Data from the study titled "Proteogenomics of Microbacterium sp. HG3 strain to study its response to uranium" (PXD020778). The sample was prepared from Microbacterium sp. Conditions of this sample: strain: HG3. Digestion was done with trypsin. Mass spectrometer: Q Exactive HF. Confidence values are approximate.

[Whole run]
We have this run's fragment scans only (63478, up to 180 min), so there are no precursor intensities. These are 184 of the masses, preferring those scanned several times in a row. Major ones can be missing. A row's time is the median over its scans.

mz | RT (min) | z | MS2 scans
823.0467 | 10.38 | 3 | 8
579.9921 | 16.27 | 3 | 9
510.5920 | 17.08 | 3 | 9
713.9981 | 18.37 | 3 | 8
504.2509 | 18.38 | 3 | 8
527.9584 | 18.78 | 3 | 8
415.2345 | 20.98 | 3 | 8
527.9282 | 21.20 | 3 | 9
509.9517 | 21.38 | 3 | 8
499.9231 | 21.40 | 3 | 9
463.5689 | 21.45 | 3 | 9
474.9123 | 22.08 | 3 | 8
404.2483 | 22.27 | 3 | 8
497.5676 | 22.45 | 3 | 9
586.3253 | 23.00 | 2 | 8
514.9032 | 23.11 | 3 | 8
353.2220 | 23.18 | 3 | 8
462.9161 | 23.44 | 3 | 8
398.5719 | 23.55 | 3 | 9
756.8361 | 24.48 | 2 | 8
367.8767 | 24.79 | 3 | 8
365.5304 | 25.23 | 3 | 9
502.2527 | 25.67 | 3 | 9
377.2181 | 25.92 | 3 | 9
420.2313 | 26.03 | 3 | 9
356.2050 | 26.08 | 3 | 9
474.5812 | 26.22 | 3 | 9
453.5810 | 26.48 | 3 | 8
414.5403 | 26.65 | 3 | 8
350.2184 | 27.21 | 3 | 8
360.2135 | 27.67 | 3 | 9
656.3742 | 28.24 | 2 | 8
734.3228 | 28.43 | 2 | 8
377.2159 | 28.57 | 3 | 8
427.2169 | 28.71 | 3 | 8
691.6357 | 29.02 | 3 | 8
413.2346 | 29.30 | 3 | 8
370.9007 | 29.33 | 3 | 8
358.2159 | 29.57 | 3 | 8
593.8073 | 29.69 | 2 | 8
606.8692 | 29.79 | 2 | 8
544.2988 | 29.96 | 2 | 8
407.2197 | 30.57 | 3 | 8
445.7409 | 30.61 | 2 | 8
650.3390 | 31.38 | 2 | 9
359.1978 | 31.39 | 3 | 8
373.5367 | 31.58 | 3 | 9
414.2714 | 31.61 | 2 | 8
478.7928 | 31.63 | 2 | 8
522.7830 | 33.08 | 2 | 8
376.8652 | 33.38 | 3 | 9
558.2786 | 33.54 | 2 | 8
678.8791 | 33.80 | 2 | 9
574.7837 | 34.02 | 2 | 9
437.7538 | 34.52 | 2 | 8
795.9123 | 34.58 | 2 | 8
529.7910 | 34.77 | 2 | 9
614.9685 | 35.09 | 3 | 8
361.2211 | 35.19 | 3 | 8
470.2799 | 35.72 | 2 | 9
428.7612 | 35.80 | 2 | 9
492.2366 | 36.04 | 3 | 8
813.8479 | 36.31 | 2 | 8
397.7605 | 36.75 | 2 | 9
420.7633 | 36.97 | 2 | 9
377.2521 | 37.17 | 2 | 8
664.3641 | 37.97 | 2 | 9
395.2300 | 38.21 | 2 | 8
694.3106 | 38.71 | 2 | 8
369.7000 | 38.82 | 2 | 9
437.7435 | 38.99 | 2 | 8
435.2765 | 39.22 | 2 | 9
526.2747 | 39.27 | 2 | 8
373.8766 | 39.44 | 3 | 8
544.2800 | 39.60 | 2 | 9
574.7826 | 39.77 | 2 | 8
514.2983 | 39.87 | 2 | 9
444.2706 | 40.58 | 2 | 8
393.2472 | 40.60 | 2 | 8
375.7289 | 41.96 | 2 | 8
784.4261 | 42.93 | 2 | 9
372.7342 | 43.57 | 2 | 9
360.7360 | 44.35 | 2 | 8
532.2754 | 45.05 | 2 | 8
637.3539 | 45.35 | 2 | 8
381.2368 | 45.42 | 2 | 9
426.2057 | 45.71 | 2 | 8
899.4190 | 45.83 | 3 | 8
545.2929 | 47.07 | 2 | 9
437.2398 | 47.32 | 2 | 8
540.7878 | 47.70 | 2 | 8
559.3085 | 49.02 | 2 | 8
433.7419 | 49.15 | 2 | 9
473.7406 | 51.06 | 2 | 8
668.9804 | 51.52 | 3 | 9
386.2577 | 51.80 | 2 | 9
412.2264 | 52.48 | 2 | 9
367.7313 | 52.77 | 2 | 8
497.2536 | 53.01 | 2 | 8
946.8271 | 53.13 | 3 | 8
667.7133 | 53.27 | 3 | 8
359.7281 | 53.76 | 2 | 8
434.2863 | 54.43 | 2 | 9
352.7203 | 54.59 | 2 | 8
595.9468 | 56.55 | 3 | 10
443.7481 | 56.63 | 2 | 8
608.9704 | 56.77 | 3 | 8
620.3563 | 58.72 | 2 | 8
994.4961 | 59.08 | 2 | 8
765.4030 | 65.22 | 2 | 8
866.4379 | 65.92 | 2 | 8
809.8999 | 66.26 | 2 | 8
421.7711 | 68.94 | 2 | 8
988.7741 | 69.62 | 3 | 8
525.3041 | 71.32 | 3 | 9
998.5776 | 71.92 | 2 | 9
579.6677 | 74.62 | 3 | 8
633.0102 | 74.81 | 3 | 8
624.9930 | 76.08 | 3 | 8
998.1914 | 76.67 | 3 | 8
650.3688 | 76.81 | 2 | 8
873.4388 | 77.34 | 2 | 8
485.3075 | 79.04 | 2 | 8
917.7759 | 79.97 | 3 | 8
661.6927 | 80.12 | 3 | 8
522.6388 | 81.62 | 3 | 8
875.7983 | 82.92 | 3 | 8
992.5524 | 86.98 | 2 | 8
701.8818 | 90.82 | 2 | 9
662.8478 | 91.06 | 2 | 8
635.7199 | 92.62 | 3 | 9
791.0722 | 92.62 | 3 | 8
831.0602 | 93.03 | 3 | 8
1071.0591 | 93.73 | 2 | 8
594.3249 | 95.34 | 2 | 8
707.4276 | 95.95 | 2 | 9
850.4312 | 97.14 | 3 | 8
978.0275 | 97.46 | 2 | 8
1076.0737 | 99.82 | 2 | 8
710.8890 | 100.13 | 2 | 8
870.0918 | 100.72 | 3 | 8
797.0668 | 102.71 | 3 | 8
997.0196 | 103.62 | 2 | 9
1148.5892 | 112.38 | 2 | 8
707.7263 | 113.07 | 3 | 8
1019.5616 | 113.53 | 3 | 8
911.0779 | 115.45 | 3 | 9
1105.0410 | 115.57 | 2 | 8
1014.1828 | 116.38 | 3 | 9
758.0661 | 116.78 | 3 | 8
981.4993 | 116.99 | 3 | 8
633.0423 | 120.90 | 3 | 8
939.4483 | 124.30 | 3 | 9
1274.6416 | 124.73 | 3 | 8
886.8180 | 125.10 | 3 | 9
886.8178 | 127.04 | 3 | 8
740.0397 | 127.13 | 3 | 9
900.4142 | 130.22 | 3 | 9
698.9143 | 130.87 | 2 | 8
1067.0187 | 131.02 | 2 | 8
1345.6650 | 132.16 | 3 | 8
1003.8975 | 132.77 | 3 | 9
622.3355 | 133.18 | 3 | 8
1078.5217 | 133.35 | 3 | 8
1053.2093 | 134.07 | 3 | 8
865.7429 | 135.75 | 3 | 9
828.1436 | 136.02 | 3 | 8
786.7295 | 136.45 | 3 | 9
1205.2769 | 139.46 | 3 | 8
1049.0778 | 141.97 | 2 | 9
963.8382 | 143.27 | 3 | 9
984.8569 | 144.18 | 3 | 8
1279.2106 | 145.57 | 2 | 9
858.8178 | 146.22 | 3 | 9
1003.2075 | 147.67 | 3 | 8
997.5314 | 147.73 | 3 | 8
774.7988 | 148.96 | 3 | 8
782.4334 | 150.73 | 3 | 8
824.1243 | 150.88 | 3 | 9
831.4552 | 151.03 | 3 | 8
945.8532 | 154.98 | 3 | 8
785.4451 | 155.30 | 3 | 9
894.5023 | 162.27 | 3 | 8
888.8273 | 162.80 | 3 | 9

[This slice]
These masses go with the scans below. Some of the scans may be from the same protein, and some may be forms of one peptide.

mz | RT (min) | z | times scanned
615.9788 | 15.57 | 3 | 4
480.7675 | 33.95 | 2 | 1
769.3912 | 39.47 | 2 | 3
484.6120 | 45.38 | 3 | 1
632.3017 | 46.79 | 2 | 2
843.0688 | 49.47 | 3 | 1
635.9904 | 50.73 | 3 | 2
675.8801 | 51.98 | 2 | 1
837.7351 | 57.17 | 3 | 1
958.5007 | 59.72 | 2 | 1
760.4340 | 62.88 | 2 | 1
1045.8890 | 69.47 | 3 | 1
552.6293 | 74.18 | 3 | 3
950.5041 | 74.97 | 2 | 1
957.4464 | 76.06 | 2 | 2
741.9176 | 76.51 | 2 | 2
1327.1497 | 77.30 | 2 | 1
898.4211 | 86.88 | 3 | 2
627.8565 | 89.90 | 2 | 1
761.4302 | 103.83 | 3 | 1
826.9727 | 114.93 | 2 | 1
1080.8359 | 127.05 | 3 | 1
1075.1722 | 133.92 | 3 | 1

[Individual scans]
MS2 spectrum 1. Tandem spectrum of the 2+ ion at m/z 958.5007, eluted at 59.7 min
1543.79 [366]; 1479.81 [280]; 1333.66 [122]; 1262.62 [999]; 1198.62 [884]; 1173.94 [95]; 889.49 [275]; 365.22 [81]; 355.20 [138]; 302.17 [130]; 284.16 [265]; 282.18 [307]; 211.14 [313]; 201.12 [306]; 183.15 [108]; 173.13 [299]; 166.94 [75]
Annotated peaks:
  173.13 a2
  183.15 internal PL-CO
  201.12 b2
  211.14 internal PL
  282.18 internal APL
  284.16 b3-H2O
  302.17 b3
  355.20 b4-H2O
  889.49 y8
  1198.62 y11-CH4SO
  1262.62 y11
  1333.66 y12
  1543.79 y14
Peptide: TVTAPLAPEM(+15.99)PVAGYQVR
Estimated confidence: 90%

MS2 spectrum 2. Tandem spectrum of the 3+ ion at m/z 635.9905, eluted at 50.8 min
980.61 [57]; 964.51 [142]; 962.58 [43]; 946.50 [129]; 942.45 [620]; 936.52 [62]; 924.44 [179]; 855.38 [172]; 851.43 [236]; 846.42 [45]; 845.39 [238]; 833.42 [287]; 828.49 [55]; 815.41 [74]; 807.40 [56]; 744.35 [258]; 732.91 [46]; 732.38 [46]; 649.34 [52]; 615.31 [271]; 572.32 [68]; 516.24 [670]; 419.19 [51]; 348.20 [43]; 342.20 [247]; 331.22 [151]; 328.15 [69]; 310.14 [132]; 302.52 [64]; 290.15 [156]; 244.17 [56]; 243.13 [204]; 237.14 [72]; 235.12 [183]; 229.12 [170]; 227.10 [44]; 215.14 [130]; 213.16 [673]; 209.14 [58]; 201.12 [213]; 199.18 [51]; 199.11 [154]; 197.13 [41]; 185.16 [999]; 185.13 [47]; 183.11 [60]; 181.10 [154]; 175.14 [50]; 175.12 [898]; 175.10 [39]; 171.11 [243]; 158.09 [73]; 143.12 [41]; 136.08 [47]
Annotated peaks:
  158.09 y1-NH3
  171.11 internal PT-CO
  175.12 y1
  181.10 internal PT-H2O
  197.13 internal VP
  199.11 internal PT
  201.12 internal EV-CO
  209.14 internal HV-CO
  215.14 internal TL
  227.10 internal PE
  229.12 internal EV
  235.12 internal PH
  237.14 internal HV
  290.15 y2
  310.14 internal PTE-H2O
  328.15 internal PTE
  348.20 b3
  419.19 y3
  516.24 y4
  615.31 y5
  649.34 b6
  732.38 b7-H2O
  744.35 y6
  833.42 b8-H2O
  845.39 y7
  851.43 b8
  924.44 y8-H2O
  936.52 a9
  942.45 y8
  946.50 b9-H2O
  964.51 b9
Peptide: LPHVSDTTLPTEVPEDR
Estimated confidence: 99%

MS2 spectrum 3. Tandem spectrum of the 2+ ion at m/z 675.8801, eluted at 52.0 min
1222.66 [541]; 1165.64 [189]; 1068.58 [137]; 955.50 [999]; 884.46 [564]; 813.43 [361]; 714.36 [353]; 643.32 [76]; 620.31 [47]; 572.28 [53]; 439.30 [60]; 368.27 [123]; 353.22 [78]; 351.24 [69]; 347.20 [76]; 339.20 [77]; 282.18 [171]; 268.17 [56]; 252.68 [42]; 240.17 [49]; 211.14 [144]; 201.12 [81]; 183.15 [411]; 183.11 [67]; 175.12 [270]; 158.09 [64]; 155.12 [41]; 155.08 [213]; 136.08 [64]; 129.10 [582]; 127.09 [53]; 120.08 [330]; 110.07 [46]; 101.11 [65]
Annotated peaks:
  101.11 a1
  120.08 imm(F)
  127.09 internal GP-CO
  136.08 imm(Y)
  155.08 internal GP
  158.09 y1-NH3
  175.12 y1
  183.15 internal PI-CO
  211.14 internal PI
  268.17 internal GPI
  282.18 internal PIA
  339.20 internal GPIA
  353.22 internal PIAA
  572.28 y4
  643.32 y5
  714.36 y6
  813.43 y7
  884.46 y8
  955.50 y9
  1068.58 y10
  1165.64 y11
  1222.66 y12
Peptide: KGPIAAVAAFSYR
Estimated confidence: 99%

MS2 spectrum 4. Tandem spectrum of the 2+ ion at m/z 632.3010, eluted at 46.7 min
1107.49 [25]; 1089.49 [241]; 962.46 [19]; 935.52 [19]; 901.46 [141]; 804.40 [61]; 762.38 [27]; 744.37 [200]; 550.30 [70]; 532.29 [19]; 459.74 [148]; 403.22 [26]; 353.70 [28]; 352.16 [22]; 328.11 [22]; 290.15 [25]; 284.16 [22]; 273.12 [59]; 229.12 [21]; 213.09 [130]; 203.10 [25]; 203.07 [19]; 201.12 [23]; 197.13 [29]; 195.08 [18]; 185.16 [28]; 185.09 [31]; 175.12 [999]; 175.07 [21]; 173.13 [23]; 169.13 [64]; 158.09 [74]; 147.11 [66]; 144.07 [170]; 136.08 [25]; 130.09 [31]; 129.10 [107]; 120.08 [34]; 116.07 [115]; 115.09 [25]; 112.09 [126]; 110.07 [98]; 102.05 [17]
Annotated peaks:
  112.09 imm(R-NH3)
  116.07 a1
  120.08 imm(F)
  144.07 b1
  158.09 y1-NH3
  175.07 internal SD-CO
  175.12 y1
  201.12 internal ID-CO
  203.07 internal SD
  203.10 a2
  213.09 b2-H2O
  229.12 internal ID
  273.12 y2-NH3
  290.15 y2
  328.11 b3-H2O
  353.70 y5²⁺
  459.74 y7²⁺
  532.29 y4-H2O
  550.30 y4
  744.37 internal PDRFID
  804.40 y6-NH3
  901.46 y7-NH3
  1089.49 b9
Peptide: (+42.01)-TSDPDRFIDR
Estimated confidence: 99%

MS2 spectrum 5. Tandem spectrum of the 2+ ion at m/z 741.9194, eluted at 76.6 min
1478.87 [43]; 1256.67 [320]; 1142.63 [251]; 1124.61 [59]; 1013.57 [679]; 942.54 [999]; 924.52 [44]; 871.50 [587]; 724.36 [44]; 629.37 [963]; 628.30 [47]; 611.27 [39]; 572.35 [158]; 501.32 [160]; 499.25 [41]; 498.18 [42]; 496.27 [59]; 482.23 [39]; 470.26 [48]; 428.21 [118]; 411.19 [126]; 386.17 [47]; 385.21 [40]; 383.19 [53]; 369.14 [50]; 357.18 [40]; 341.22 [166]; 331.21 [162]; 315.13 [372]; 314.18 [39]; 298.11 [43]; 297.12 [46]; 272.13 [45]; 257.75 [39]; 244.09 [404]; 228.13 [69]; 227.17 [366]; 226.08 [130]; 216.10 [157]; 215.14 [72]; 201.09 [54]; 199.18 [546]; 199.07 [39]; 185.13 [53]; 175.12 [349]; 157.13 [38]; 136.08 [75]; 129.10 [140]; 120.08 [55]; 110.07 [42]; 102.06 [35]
Annotated peaks:
  102.06 imm(E)
  175.12 y1
  199.18 a2
  201.09 internal EA
  216.10 internal NE-CO
  226.08 internal NE-H2O
  227.17 b2
  228.13 internal LN
  244.09 internal NE
  272.13 internal EAA
  297.12 internal NEA-H2O
  315.13 internal NEA
  331.21 y3
  341.22 b3
  357.18 internal LNE
  385.21 internal AAEI
  386.17 internal NEAA
  428.21 internal LNEA
  470.26 b4
  501.32 y5
  572.35 y6
  629.37 y7
  724.36 b7-NH3
  871.50 y9
  924.52 y10-H2O
  942.54 y10
  1013.57 y11
  1124.61 y12-H2O
  1256.67 y13
Peptide: LLNEAAEIGAAVGVR
Estimated confidence: 99%

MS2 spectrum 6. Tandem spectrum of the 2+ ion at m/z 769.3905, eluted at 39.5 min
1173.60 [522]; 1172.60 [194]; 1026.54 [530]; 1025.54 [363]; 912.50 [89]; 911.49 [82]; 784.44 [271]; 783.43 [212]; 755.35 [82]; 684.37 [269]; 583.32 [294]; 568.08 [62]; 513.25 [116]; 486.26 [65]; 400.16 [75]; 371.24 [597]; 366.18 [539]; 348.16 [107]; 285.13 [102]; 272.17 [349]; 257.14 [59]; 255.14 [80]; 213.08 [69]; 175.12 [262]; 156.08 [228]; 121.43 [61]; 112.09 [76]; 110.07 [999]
Annotated peaks:
  110.07 imm(H)
  112.09 imm(R-NH3)
  175.12 y1
  255.14 y2-NH3
  257.14 internal HF-CO
  272.17 y2
  285.13 internal HF
  348.16 b3-H2O
  366.18 b3
  371.24 y3
  400.16 internal DHF
  513.25 b4
  583.32 y5
  684.37 y6
  755.35 b6
  783.43 y7
  911.49 y8
  1025.54 y9
  1172.60 y10
Peptide: LDHFNQVTPDVPR
Estimated confidence: 99%

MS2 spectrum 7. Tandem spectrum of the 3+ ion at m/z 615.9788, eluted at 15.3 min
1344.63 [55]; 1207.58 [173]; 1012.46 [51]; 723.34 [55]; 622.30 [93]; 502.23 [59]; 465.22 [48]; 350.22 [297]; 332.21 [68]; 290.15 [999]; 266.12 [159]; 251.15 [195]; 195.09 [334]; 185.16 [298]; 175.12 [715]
Annotated peaks:
  175.12 y1
  185.16 a2
  195.09 internal HG
  251.15 internal LH
  266.12 internal HGA
  290.15 y2
  332.21 b3-H2O
  350.22 b3
  502.23 y4
  1012.46 y8
Peptide: VLHGALQDEPQRPDDR
Estimated confidence: 90%

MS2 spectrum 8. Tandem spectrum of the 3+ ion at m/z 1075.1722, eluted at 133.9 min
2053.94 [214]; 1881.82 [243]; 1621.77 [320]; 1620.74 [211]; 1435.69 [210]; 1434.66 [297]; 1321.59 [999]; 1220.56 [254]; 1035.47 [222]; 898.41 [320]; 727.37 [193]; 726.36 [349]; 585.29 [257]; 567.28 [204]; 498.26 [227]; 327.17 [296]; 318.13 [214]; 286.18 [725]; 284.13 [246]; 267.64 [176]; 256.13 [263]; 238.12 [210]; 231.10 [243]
Annotated peaks:
  231.10 internal TE
  238.12 internal SPA-H2O
  256.13 internal SPA
  286.18 b3
  318.13 internal TES
  327.17 internal PASA
  498.26 b5-H2O
  585.29 b6-H2O
  726.36 y6
  898.41 y8
  1035.47 y9
  1220.56 y11
  1321.59 y12
  1434.66 y13
  1620.74 y14
Peptide: TLATESPASAIETAMEWITANHGDMSGYLR
Estimated confidence: 90%

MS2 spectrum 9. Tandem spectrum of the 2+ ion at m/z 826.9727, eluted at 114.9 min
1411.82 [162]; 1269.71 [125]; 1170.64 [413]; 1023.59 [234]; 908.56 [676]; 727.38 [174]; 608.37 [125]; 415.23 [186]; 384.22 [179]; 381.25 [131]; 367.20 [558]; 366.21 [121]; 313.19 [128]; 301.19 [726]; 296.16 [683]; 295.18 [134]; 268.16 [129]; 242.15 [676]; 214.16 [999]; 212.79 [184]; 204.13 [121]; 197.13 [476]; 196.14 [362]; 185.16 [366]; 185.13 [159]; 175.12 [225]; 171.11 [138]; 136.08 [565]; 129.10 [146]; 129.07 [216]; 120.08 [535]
Annotated peaks:
  120.08 imm(F)
  129.10 y1-H2O
  171.11 internal AV
  185.13 internal IA
  204.13 y2
  214.16 a2
  242.15 b2
  268.16 internal PLG
  295.18 b3-H2O
  296.16 b3-NH3
  301.19 y3
  313.19 b3
  366.21 b4-H2O
  367.20 b4-NH3
  381.25 internal PLGI
  384.22 b4
  415.23 y4
  727.38 b7-H2O
  908.56 y9
  1023.59 y10
  1170.64 y11
  1269.71 y12
Peptide: QIAAVFDPLGILNPGK
Estimated confidence: 99%

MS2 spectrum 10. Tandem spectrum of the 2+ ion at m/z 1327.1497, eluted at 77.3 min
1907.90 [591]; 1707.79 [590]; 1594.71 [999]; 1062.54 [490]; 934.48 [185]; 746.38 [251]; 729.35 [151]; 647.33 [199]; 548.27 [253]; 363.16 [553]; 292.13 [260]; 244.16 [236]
Annotated peaks:
  292.13 b3
  363.16 b4
  548.27 y6
  647.33 y7
  729.35 b8-NH3
  746.38 b8
  934.48 y10
  1062.54 y12
  1594.71 y18
  1707.79 y19
  1907.90 b21
Peptide: GYAAIGNVSIIGSSGEDGASTVVGADSAK
Estimated confidence: 90%

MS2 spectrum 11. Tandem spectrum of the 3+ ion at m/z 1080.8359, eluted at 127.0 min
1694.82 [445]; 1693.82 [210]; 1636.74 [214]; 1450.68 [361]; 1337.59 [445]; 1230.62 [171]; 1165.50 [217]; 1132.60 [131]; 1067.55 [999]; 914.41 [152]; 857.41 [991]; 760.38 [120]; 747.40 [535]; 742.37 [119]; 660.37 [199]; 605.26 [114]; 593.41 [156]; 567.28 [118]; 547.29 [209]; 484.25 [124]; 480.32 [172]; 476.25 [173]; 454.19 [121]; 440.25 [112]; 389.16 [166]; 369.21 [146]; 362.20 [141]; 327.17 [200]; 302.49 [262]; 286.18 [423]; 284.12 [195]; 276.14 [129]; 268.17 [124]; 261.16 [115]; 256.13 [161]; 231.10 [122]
Annotated peaks:
  256.13 internal SPA
  268.17 b3-H2O
  286.18 b3
  327.17 internal PASA
  369.21 b4-H2O
  440.25 internal PASAI
  742.37 y6
  914.41 y8
  1165.50 y10
  1337.59 y12
  1450.68 y13
  1636.74 y14
Peptide: TLATESPASAIETAMEWITANHGDM(+15.99)SGYLR isolated at M+1
Estimated confidence: 60%

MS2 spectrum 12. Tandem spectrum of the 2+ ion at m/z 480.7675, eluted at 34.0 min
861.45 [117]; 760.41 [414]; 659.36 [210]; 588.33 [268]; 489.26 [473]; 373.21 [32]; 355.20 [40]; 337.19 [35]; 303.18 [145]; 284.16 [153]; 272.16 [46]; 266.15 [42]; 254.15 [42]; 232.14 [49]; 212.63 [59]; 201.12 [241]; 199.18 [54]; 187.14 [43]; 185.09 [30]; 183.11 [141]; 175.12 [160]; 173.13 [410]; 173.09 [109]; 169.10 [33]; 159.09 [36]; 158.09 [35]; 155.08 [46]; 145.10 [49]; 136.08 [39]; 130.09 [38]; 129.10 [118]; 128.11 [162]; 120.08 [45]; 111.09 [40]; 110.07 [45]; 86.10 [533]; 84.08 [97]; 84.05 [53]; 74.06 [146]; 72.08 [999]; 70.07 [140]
Annotated peaks:
  72.08 imm(V)
  74.06 imm(T)
  145.10 internal TA-CO
  155.08 internal TA-H2O
  158.09 y1-NH3
  159.09 imm(W)
  173.09 internal TA
  173.13 a2
  175.12 y1
  183.11 b2-H2O
  201.12 b2
  232.14 y2
  254.15 internal TAV-H2O
  272.16 internal TAV
  284.16 b3-H2O
  303.18 y3
  355.20 b4-H2O
  373.21 b4
  489.26 y4
  588.33 y5
  659.36 y6
  760.41 y7
  861.45 y8
Peptide: VTTAVWAGR
Estimated confidence: 99%

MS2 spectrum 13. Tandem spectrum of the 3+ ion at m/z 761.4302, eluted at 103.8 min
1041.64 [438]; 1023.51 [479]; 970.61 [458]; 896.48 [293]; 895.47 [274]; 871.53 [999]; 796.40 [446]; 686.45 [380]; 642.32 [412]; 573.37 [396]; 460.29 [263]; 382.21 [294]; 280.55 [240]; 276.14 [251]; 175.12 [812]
Annotated peaks:
  175.12 y1
  276.14 internal QF
  382.21 internal PGVQ
  460.29 y4
  573.37 y5
  642.32 b5
  686.45 y6
  796.40 b7
  871.53 y8
  895.47 b8
  896.48 b8 13C
  970.61 y9
  1023.51 b9
  1041.64 y10
Peptide: RLQDEPGVQFAAVNAIITLAR
Estimated confidence: 90%

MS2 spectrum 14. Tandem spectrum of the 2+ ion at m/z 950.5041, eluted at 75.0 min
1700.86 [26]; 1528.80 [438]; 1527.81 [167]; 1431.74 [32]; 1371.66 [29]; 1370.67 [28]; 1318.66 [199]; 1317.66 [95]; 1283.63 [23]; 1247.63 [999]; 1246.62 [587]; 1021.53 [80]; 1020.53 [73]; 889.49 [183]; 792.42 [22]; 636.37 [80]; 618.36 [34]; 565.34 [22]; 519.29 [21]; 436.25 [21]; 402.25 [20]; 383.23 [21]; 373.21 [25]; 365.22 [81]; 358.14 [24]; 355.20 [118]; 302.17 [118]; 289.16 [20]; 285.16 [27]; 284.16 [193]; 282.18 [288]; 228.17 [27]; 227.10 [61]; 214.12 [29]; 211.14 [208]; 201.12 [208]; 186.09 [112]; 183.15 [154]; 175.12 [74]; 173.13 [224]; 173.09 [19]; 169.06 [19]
Against scan 1, this peptide measures about 15.99 Da lighter. Shared peaks include that scan's b2, b3 and y8. Moved by the same mass: scan 1's y11 to 1246.62, y12 to 1317.66, y14 to 1527.81.
Annotated peaks:
  173.09 internal TA
  173.13 a2
  175.12 y1
  183.15 internal PL-CO
  201.12 b2
  211.14 internal PL
  227.10 internal PE
  282.18 internal APL
  284.16 b3-H2O
  302.17 b3
  355.20 b4-H2O
  358.14 internal PEM
  373.21 b4
  383.23 internal TAPL
  402.25 y3
  636.37 b7-H2O
  889.49 y8
  1020.53 y9
  1021.53 y9 13C
  1246.62 y11
  1317.66 y12
  1527.81 y14
Peptide: TVTAPLAPEMPVAGYQVR
Estimated confidence: 99%

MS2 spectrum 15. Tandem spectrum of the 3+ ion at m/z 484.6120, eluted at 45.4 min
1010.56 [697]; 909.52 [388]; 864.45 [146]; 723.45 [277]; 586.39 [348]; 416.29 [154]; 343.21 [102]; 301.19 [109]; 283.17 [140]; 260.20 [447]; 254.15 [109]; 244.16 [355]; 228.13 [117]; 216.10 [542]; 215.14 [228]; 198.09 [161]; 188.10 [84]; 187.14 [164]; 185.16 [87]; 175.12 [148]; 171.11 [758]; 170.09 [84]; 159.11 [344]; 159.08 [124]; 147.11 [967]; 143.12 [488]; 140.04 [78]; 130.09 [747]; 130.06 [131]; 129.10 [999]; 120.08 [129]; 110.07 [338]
Annotated peaks:
  110.07 imm(H)
  129.10 y1-H2O
  130.09 y1-NH3
  143.12 a2
  147.11 y1
  159.08 internal GT
  171.11 b2
  187.14 internal TL-CO
  198.09 internal GGT-H2O
  215.14 internal TL
  216.10 internal GGT
  228.13 b3
  260.20 y2
  416.29 y4
  586.39 y6
  723.45 y7
  909.52 y9
  1010.56 y10
Peptide: LGGTLTGEHGIGVLK
Estimated confidence: 99%

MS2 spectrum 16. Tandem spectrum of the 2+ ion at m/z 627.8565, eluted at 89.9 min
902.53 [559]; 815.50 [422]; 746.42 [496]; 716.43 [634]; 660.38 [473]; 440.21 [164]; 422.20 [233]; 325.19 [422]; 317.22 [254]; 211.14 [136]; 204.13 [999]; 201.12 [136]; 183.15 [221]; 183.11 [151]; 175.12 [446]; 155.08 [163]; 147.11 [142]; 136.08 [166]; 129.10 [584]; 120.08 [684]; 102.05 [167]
Annotated peaks:
  129.10 y1-H2O
  147.11 y1
  183.11 internal LS-H2O
  201.12 internal LS
  204.13 y2
  317.22 y3
  422.20 b5-H2O
  440.21 b5
  716.43 y7
  815.50 y8
  902.53 y9
Peptide: (-17.03)-QGALSVTNLAIGK
Estimated confidence: 99%

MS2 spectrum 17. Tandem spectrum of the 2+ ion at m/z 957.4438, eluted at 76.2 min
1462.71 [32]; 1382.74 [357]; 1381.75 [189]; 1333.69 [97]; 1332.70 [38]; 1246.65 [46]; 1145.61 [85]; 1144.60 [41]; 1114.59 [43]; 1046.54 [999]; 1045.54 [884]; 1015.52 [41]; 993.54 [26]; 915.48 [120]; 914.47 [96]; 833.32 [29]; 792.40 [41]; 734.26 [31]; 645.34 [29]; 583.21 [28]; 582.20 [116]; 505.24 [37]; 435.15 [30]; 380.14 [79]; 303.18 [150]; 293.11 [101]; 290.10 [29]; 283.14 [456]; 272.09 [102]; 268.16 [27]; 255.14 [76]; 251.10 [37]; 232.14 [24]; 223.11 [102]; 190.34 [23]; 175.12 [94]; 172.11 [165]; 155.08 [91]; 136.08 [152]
Annotated peaks:
  136.08 imm(Y)
  175.12 y1
  232.14 y2
  272.09 b3-H2O
  290.10 b3
  303.18 y3
  380.14 internal SYE
  435.15 b4-H2O
  582.20 b5
  645.34 y7
  792.40 y8
  1045.54 y11
  1046.54 y11 13C
  1144.60 y12
  1332.70 y14
Peptide: DSSYESTVPGVFVAGDAGR
Estimated confidence: 99%
Probably co-isolated: SYPGQPGIVTPAQIDGWK/2 at m/z 957.49, with b2 251.10, y4 505.24, y8 914.47, y9 1015.52, y10 1114.59, y13 1381.75

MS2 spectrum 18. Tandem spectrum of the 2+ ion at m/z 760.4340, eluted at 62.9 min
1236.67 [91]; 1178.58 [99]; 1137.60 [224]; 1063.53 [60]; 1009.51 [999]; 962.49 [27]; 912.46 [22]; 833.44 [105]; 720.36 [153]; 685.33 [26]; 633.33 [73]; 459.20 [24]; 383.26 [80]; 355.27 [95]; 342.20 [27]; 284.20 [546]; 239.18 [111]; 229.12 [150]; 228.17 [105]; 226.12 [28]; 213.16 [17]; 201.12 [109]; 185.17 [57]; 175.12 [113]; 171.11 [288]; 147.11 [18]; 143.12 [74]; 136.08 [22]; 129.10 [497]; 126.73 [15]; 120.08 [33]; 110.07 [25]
Annotated peaks:
  120.08 imm(F)
  143.12 a2
  171.11 b2
  175.12 y1
  185.17 internal LV-CO
  213.16 internal LV
  226.12 internal PQ
  228.17 internal VK
  284.20 b3
  355.27 a4
  383.26 b4
  685.33 y5
  912.46 y7
  1009.51 y8
  1137.60 y9
  1236.67 y10
Peptide: VALVKPQVSFFER
Estimated confidence: 95%

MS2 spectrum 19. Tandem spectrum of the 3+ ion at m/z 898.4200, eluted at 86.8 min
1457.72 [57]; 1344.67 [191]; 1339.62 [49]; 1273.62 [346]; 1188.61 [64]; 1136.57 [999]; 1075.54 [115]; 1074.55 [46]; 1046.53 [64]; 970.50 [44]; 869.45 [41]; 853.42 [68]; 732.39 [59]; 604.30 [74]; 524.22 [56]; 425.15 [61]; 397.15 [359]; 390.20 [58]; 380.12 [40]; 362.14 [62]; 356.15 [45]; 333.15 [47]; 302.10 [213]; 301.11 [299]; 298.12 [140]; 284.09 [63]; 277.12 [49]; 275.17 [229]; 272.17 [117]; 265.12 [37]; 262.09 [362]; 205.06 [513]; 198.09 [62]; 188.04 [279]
Annotated peaks:
  198.09 b3-CH4SO
  205.06 b2
  262.09 b3
  265.12 internal YT
  277.12 internal FE
  390.20 internal IFE
  397.15 a4
  425.15 b4
  524.22 b5-CH4SO
  853.42 y9
  1136.57 y12
  1273.62 y13
  1344.67 y14
Peptide: GM(+15.99)GYYTGTIFELAHPSVSYSLGGGGR
Estimated confidence: 90%

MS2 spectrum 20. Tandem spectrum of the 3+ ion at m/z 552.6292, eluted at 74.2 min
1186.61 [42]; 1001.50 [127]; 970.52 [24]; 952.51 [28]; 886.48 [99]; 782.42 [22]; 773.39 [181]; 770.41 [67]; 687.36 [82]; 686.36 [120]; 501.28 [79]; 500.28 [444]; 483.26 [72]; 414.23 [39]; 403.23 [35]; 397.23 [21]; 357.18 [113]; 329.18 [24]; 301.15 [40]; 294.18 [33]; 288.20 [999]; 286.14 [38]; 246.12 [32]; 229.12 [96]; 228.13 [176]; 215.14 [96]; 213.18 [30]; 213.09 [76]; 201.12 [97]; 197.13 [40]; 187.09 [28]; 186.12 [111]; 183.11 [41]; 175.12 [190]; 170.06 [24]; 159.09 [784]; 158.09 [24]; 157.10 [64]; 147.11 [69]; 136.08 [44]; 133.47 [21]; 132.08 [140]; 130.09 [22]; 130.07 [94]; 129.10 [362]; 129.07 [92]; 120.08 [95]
Annotated peaks:
  129.07 b2
  129.10 internal GV-CO
  157.10 internal GV
  158.09 y1-NH3
  159.09 imm(W)
  175.12 y1
  183.11 internal IS-H2O
  186.12 internal GK
  201.12 internal IS
  213.09 internal PD
  228.13 b3
  229.12 internal VE
  286.14 internal GVE
  288.20 y2
  301.15 internal GKD
  329.18 a4
  357.18 b4
  403.23 y3
  414.23 internal IGKD
  483.26 y4-NH3
  500.28 y4
  686.36 y5
  770.41 b8
  773.39 y6
  886.48 y7
  952.51 b10-H2O
  970.52 b10
  1001.50 y8
  1186.61 y10
Peptide: AGVEIGKDISWPDLR
Estimated confidence: 99%

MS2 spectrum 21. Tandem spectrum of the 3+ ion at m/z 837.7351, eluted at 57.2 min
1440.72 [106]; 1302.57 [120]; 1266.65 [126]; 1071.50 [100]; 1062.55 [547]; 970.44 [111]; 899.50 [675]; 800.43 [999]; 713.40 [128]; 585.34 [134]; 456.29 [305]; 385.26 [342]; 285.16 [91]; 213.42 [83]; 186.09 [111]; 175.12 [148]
Annotated peaks:
  175.12 y1
  385.26 y3
  456.29 y4
  585.34 y5
  713.40 y6
  800.43 y7
  899.50 y8
  970.44 b8
  1062.55 y9
  1071.50 b9
  1266.65 y11
  1302.57 b12
  1440.72 y13
Peptide: THRDDMTLTSSGFYVSQEAPIR
Estimated confidence: 99%

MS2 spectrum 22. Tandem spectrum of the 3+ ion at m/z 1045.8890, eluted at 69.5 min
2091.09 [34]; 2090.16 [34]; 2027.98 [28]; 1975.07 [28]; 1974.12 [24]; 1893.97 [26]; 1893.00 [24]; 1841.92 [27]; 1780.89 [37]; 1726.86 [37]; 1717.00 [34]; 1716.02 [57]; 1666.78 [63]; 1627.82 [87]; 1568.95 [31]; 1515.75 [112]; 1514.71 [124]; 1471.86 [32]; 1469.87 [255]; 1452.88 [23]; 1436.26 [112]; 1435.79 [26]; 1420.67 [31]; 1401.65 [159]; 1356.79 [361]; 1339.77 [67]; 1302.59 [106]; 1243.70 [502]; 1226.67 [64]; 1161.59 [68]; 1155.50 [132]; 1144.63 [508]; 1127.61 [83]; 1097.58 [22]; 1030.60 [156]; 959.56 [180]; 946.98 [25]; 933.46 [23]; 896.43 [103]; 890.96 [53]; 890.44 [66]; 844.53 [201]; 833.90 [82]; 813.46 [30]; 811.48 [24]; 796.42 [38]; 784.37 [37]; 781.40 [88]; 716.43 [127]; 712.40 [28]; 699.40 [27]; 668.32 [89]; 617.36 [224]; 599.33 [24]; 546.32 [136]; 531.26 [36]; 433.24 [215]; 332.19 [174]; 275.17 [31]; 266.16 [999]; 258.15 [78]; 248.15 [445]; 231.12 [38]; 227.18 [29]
Annotated peaks:
  227.18 internal II
  248.15 b2-H2O
  258.15 y2-NH3
  266.16 b2
  275.17 y2
  332.19 y3
  433.24 y4
  531.26 internal PTFAN
  546.32 y5
  617.36 y6
  668.32 internal PTFANH
  699.40 y7-NH3
  716.43 y7
  784.37 b14²⁺
  796.42 b7
  833.90 b15²⁺
  844.53 y8
  890.44 b16²⁺
  933.46 b8
  946.98 b17²⁺
  959.56 y9
  1030.60 y10
  1127.61 y11-NH3
  1144.63 y11
  1161.59 b10
  1226.67 y12-NH3
  1243.70 y12
  1339.77 y13-NH3
  1356.79 y13
  1420.67 b13
  1469.87 y14
  1568.95 y15
  1666.78 b15
  1716.02 y16
  1893.00 b17
  1975.07 y19
Peptide: HKPTFANHIDSGDFVIIVNADKVALTGQK
Estimated confidence: 99%

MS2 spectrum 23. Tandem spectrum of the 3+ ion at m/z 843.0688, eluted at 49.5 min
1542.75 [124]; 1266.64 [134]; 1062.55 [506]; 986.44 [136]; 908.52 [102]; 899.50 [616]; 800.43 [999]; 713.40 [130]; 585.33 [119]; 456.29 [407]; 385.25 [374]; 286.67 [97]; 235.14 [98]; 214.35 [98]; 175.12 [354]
Against scan 21, this peptide measures about 16.00 Da heavier. The peaks in common include that scan's y3, y4, y5, y6, y7, y8, y9 and y11. Shifted by that mass: that scan's b8 to 986.44.
Annotated peaks:
  175.12 y1
  385.25 y3
  456.29 y4
  585.33 y5
  713.40 y6
  800.43 y7
  899.50 y8
  986.44 b8
  1062.55 y9
  1266.64 y11
Peptide: THRDDM(+15.99)TLTSSGFYVSQEAPIR
Estimated confidence: 90%

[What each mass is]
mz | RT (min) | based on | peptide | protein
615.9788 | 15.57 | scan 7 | VLHGALQDEPQRPDDR | -
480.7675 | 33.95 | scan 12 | VTTAVWAGR | -
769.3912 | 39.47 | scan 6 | LDHFNQVTPDVPR | hpaD
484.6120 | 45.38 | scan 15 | LGGTLTGEHGIGVLK | FAD-linked oxidase C-terminal domain-containing protein (A0AAJ5VCZ9)
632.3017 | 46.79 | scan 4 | (+42.01)-TSDPDRFIDR | -
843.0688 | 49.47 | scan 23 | THRDDM(+15.99)TLTSSGFYVSQEAPIR | hpaD
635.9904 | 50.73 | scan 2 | LPHVSDTTLPTEVPEDR | -
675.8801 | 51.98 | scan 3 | KGPIAAVAAFSYR | hpaD
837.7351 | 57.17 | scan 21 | THRDDMTLTSSGFYVSQEAPIR | hpaD
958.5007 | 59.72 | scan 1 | TVTAPLAPEM(+15.99)PVAGYQVR | -
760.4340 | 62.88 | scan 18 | VALVKPQVSFFER | -
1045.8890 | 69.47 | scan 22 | HKPTFANHIDSGDFVIIVNADKVALTGQK | -
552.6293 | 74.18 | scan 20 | AGVEIGKDISWPDLR | Glutamate synthase subunit beta (A0ACD4BB32)
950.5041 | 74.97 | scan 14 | TVTAPLAPEMPVAGYQVR | -
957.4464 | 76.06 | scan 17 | DSSYESTVPGVFVAGDAGR | Glutamate synthase subunit beta (A0ACD4BB32)
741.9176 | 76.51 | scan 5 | LLNEAAEIGAAVGVR | -
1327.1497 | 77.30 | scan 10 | GYAAIGNVSIIGSSGEDGASTVVGADSAK | -
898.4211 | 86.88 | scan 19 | GM(+15.99)GYYTGTIFELAHPSVSYSLGGGGR | -
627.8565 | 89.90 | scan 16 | (-17.03)-QGALSVTNLAIGK | Glutamate synthase subunit beta (A0ACD4BB32)
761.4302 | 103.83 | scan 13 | RLQDEPGVQFAAVNAIITLAR | -
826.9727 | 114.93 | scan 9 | QIAAVFDPLGILNPGK | FAD-linked oxidase C-terminal domain-containing protein (A0AAJ5VCZ9)
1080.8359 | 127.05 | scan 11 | TLATESPASAIETAMEWITANHGDM(+15.99)SGYLR isolated at M+1 (uncertain) | -
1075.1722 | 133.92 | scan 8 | TLATESPASAIETAMEWITANHGDMSGYLR | -

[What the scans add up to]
- Scans 3, 6, 21 and 23: 3 peptides of 3,4-dihydroxyphenylacetate 2,3-dioxygenase (hpaD, A0ACD4B909, Microbacterium maritypicum). These scans cover residues 2-23, 91-103 and 176-188 of its 387 residues.
- Scans 9 and 15: 2 peptides of FAD-linked oxidase C-terminal domain-containing protein (PWF71_04890, A0AAJ5VCZ9, Microbacterium maritypicum). These scans cover residues 401-415 and 433-448 of its 454 residues.
- Scans 16, 17 and 20: 3 peptides of Glutamate synthase subunit beta (NMQ05_08940, A0ACD4BB32, Microbacterium maritypicum). These scans cover residues 213-227, 304-316 and 425-443 of its 488 residues.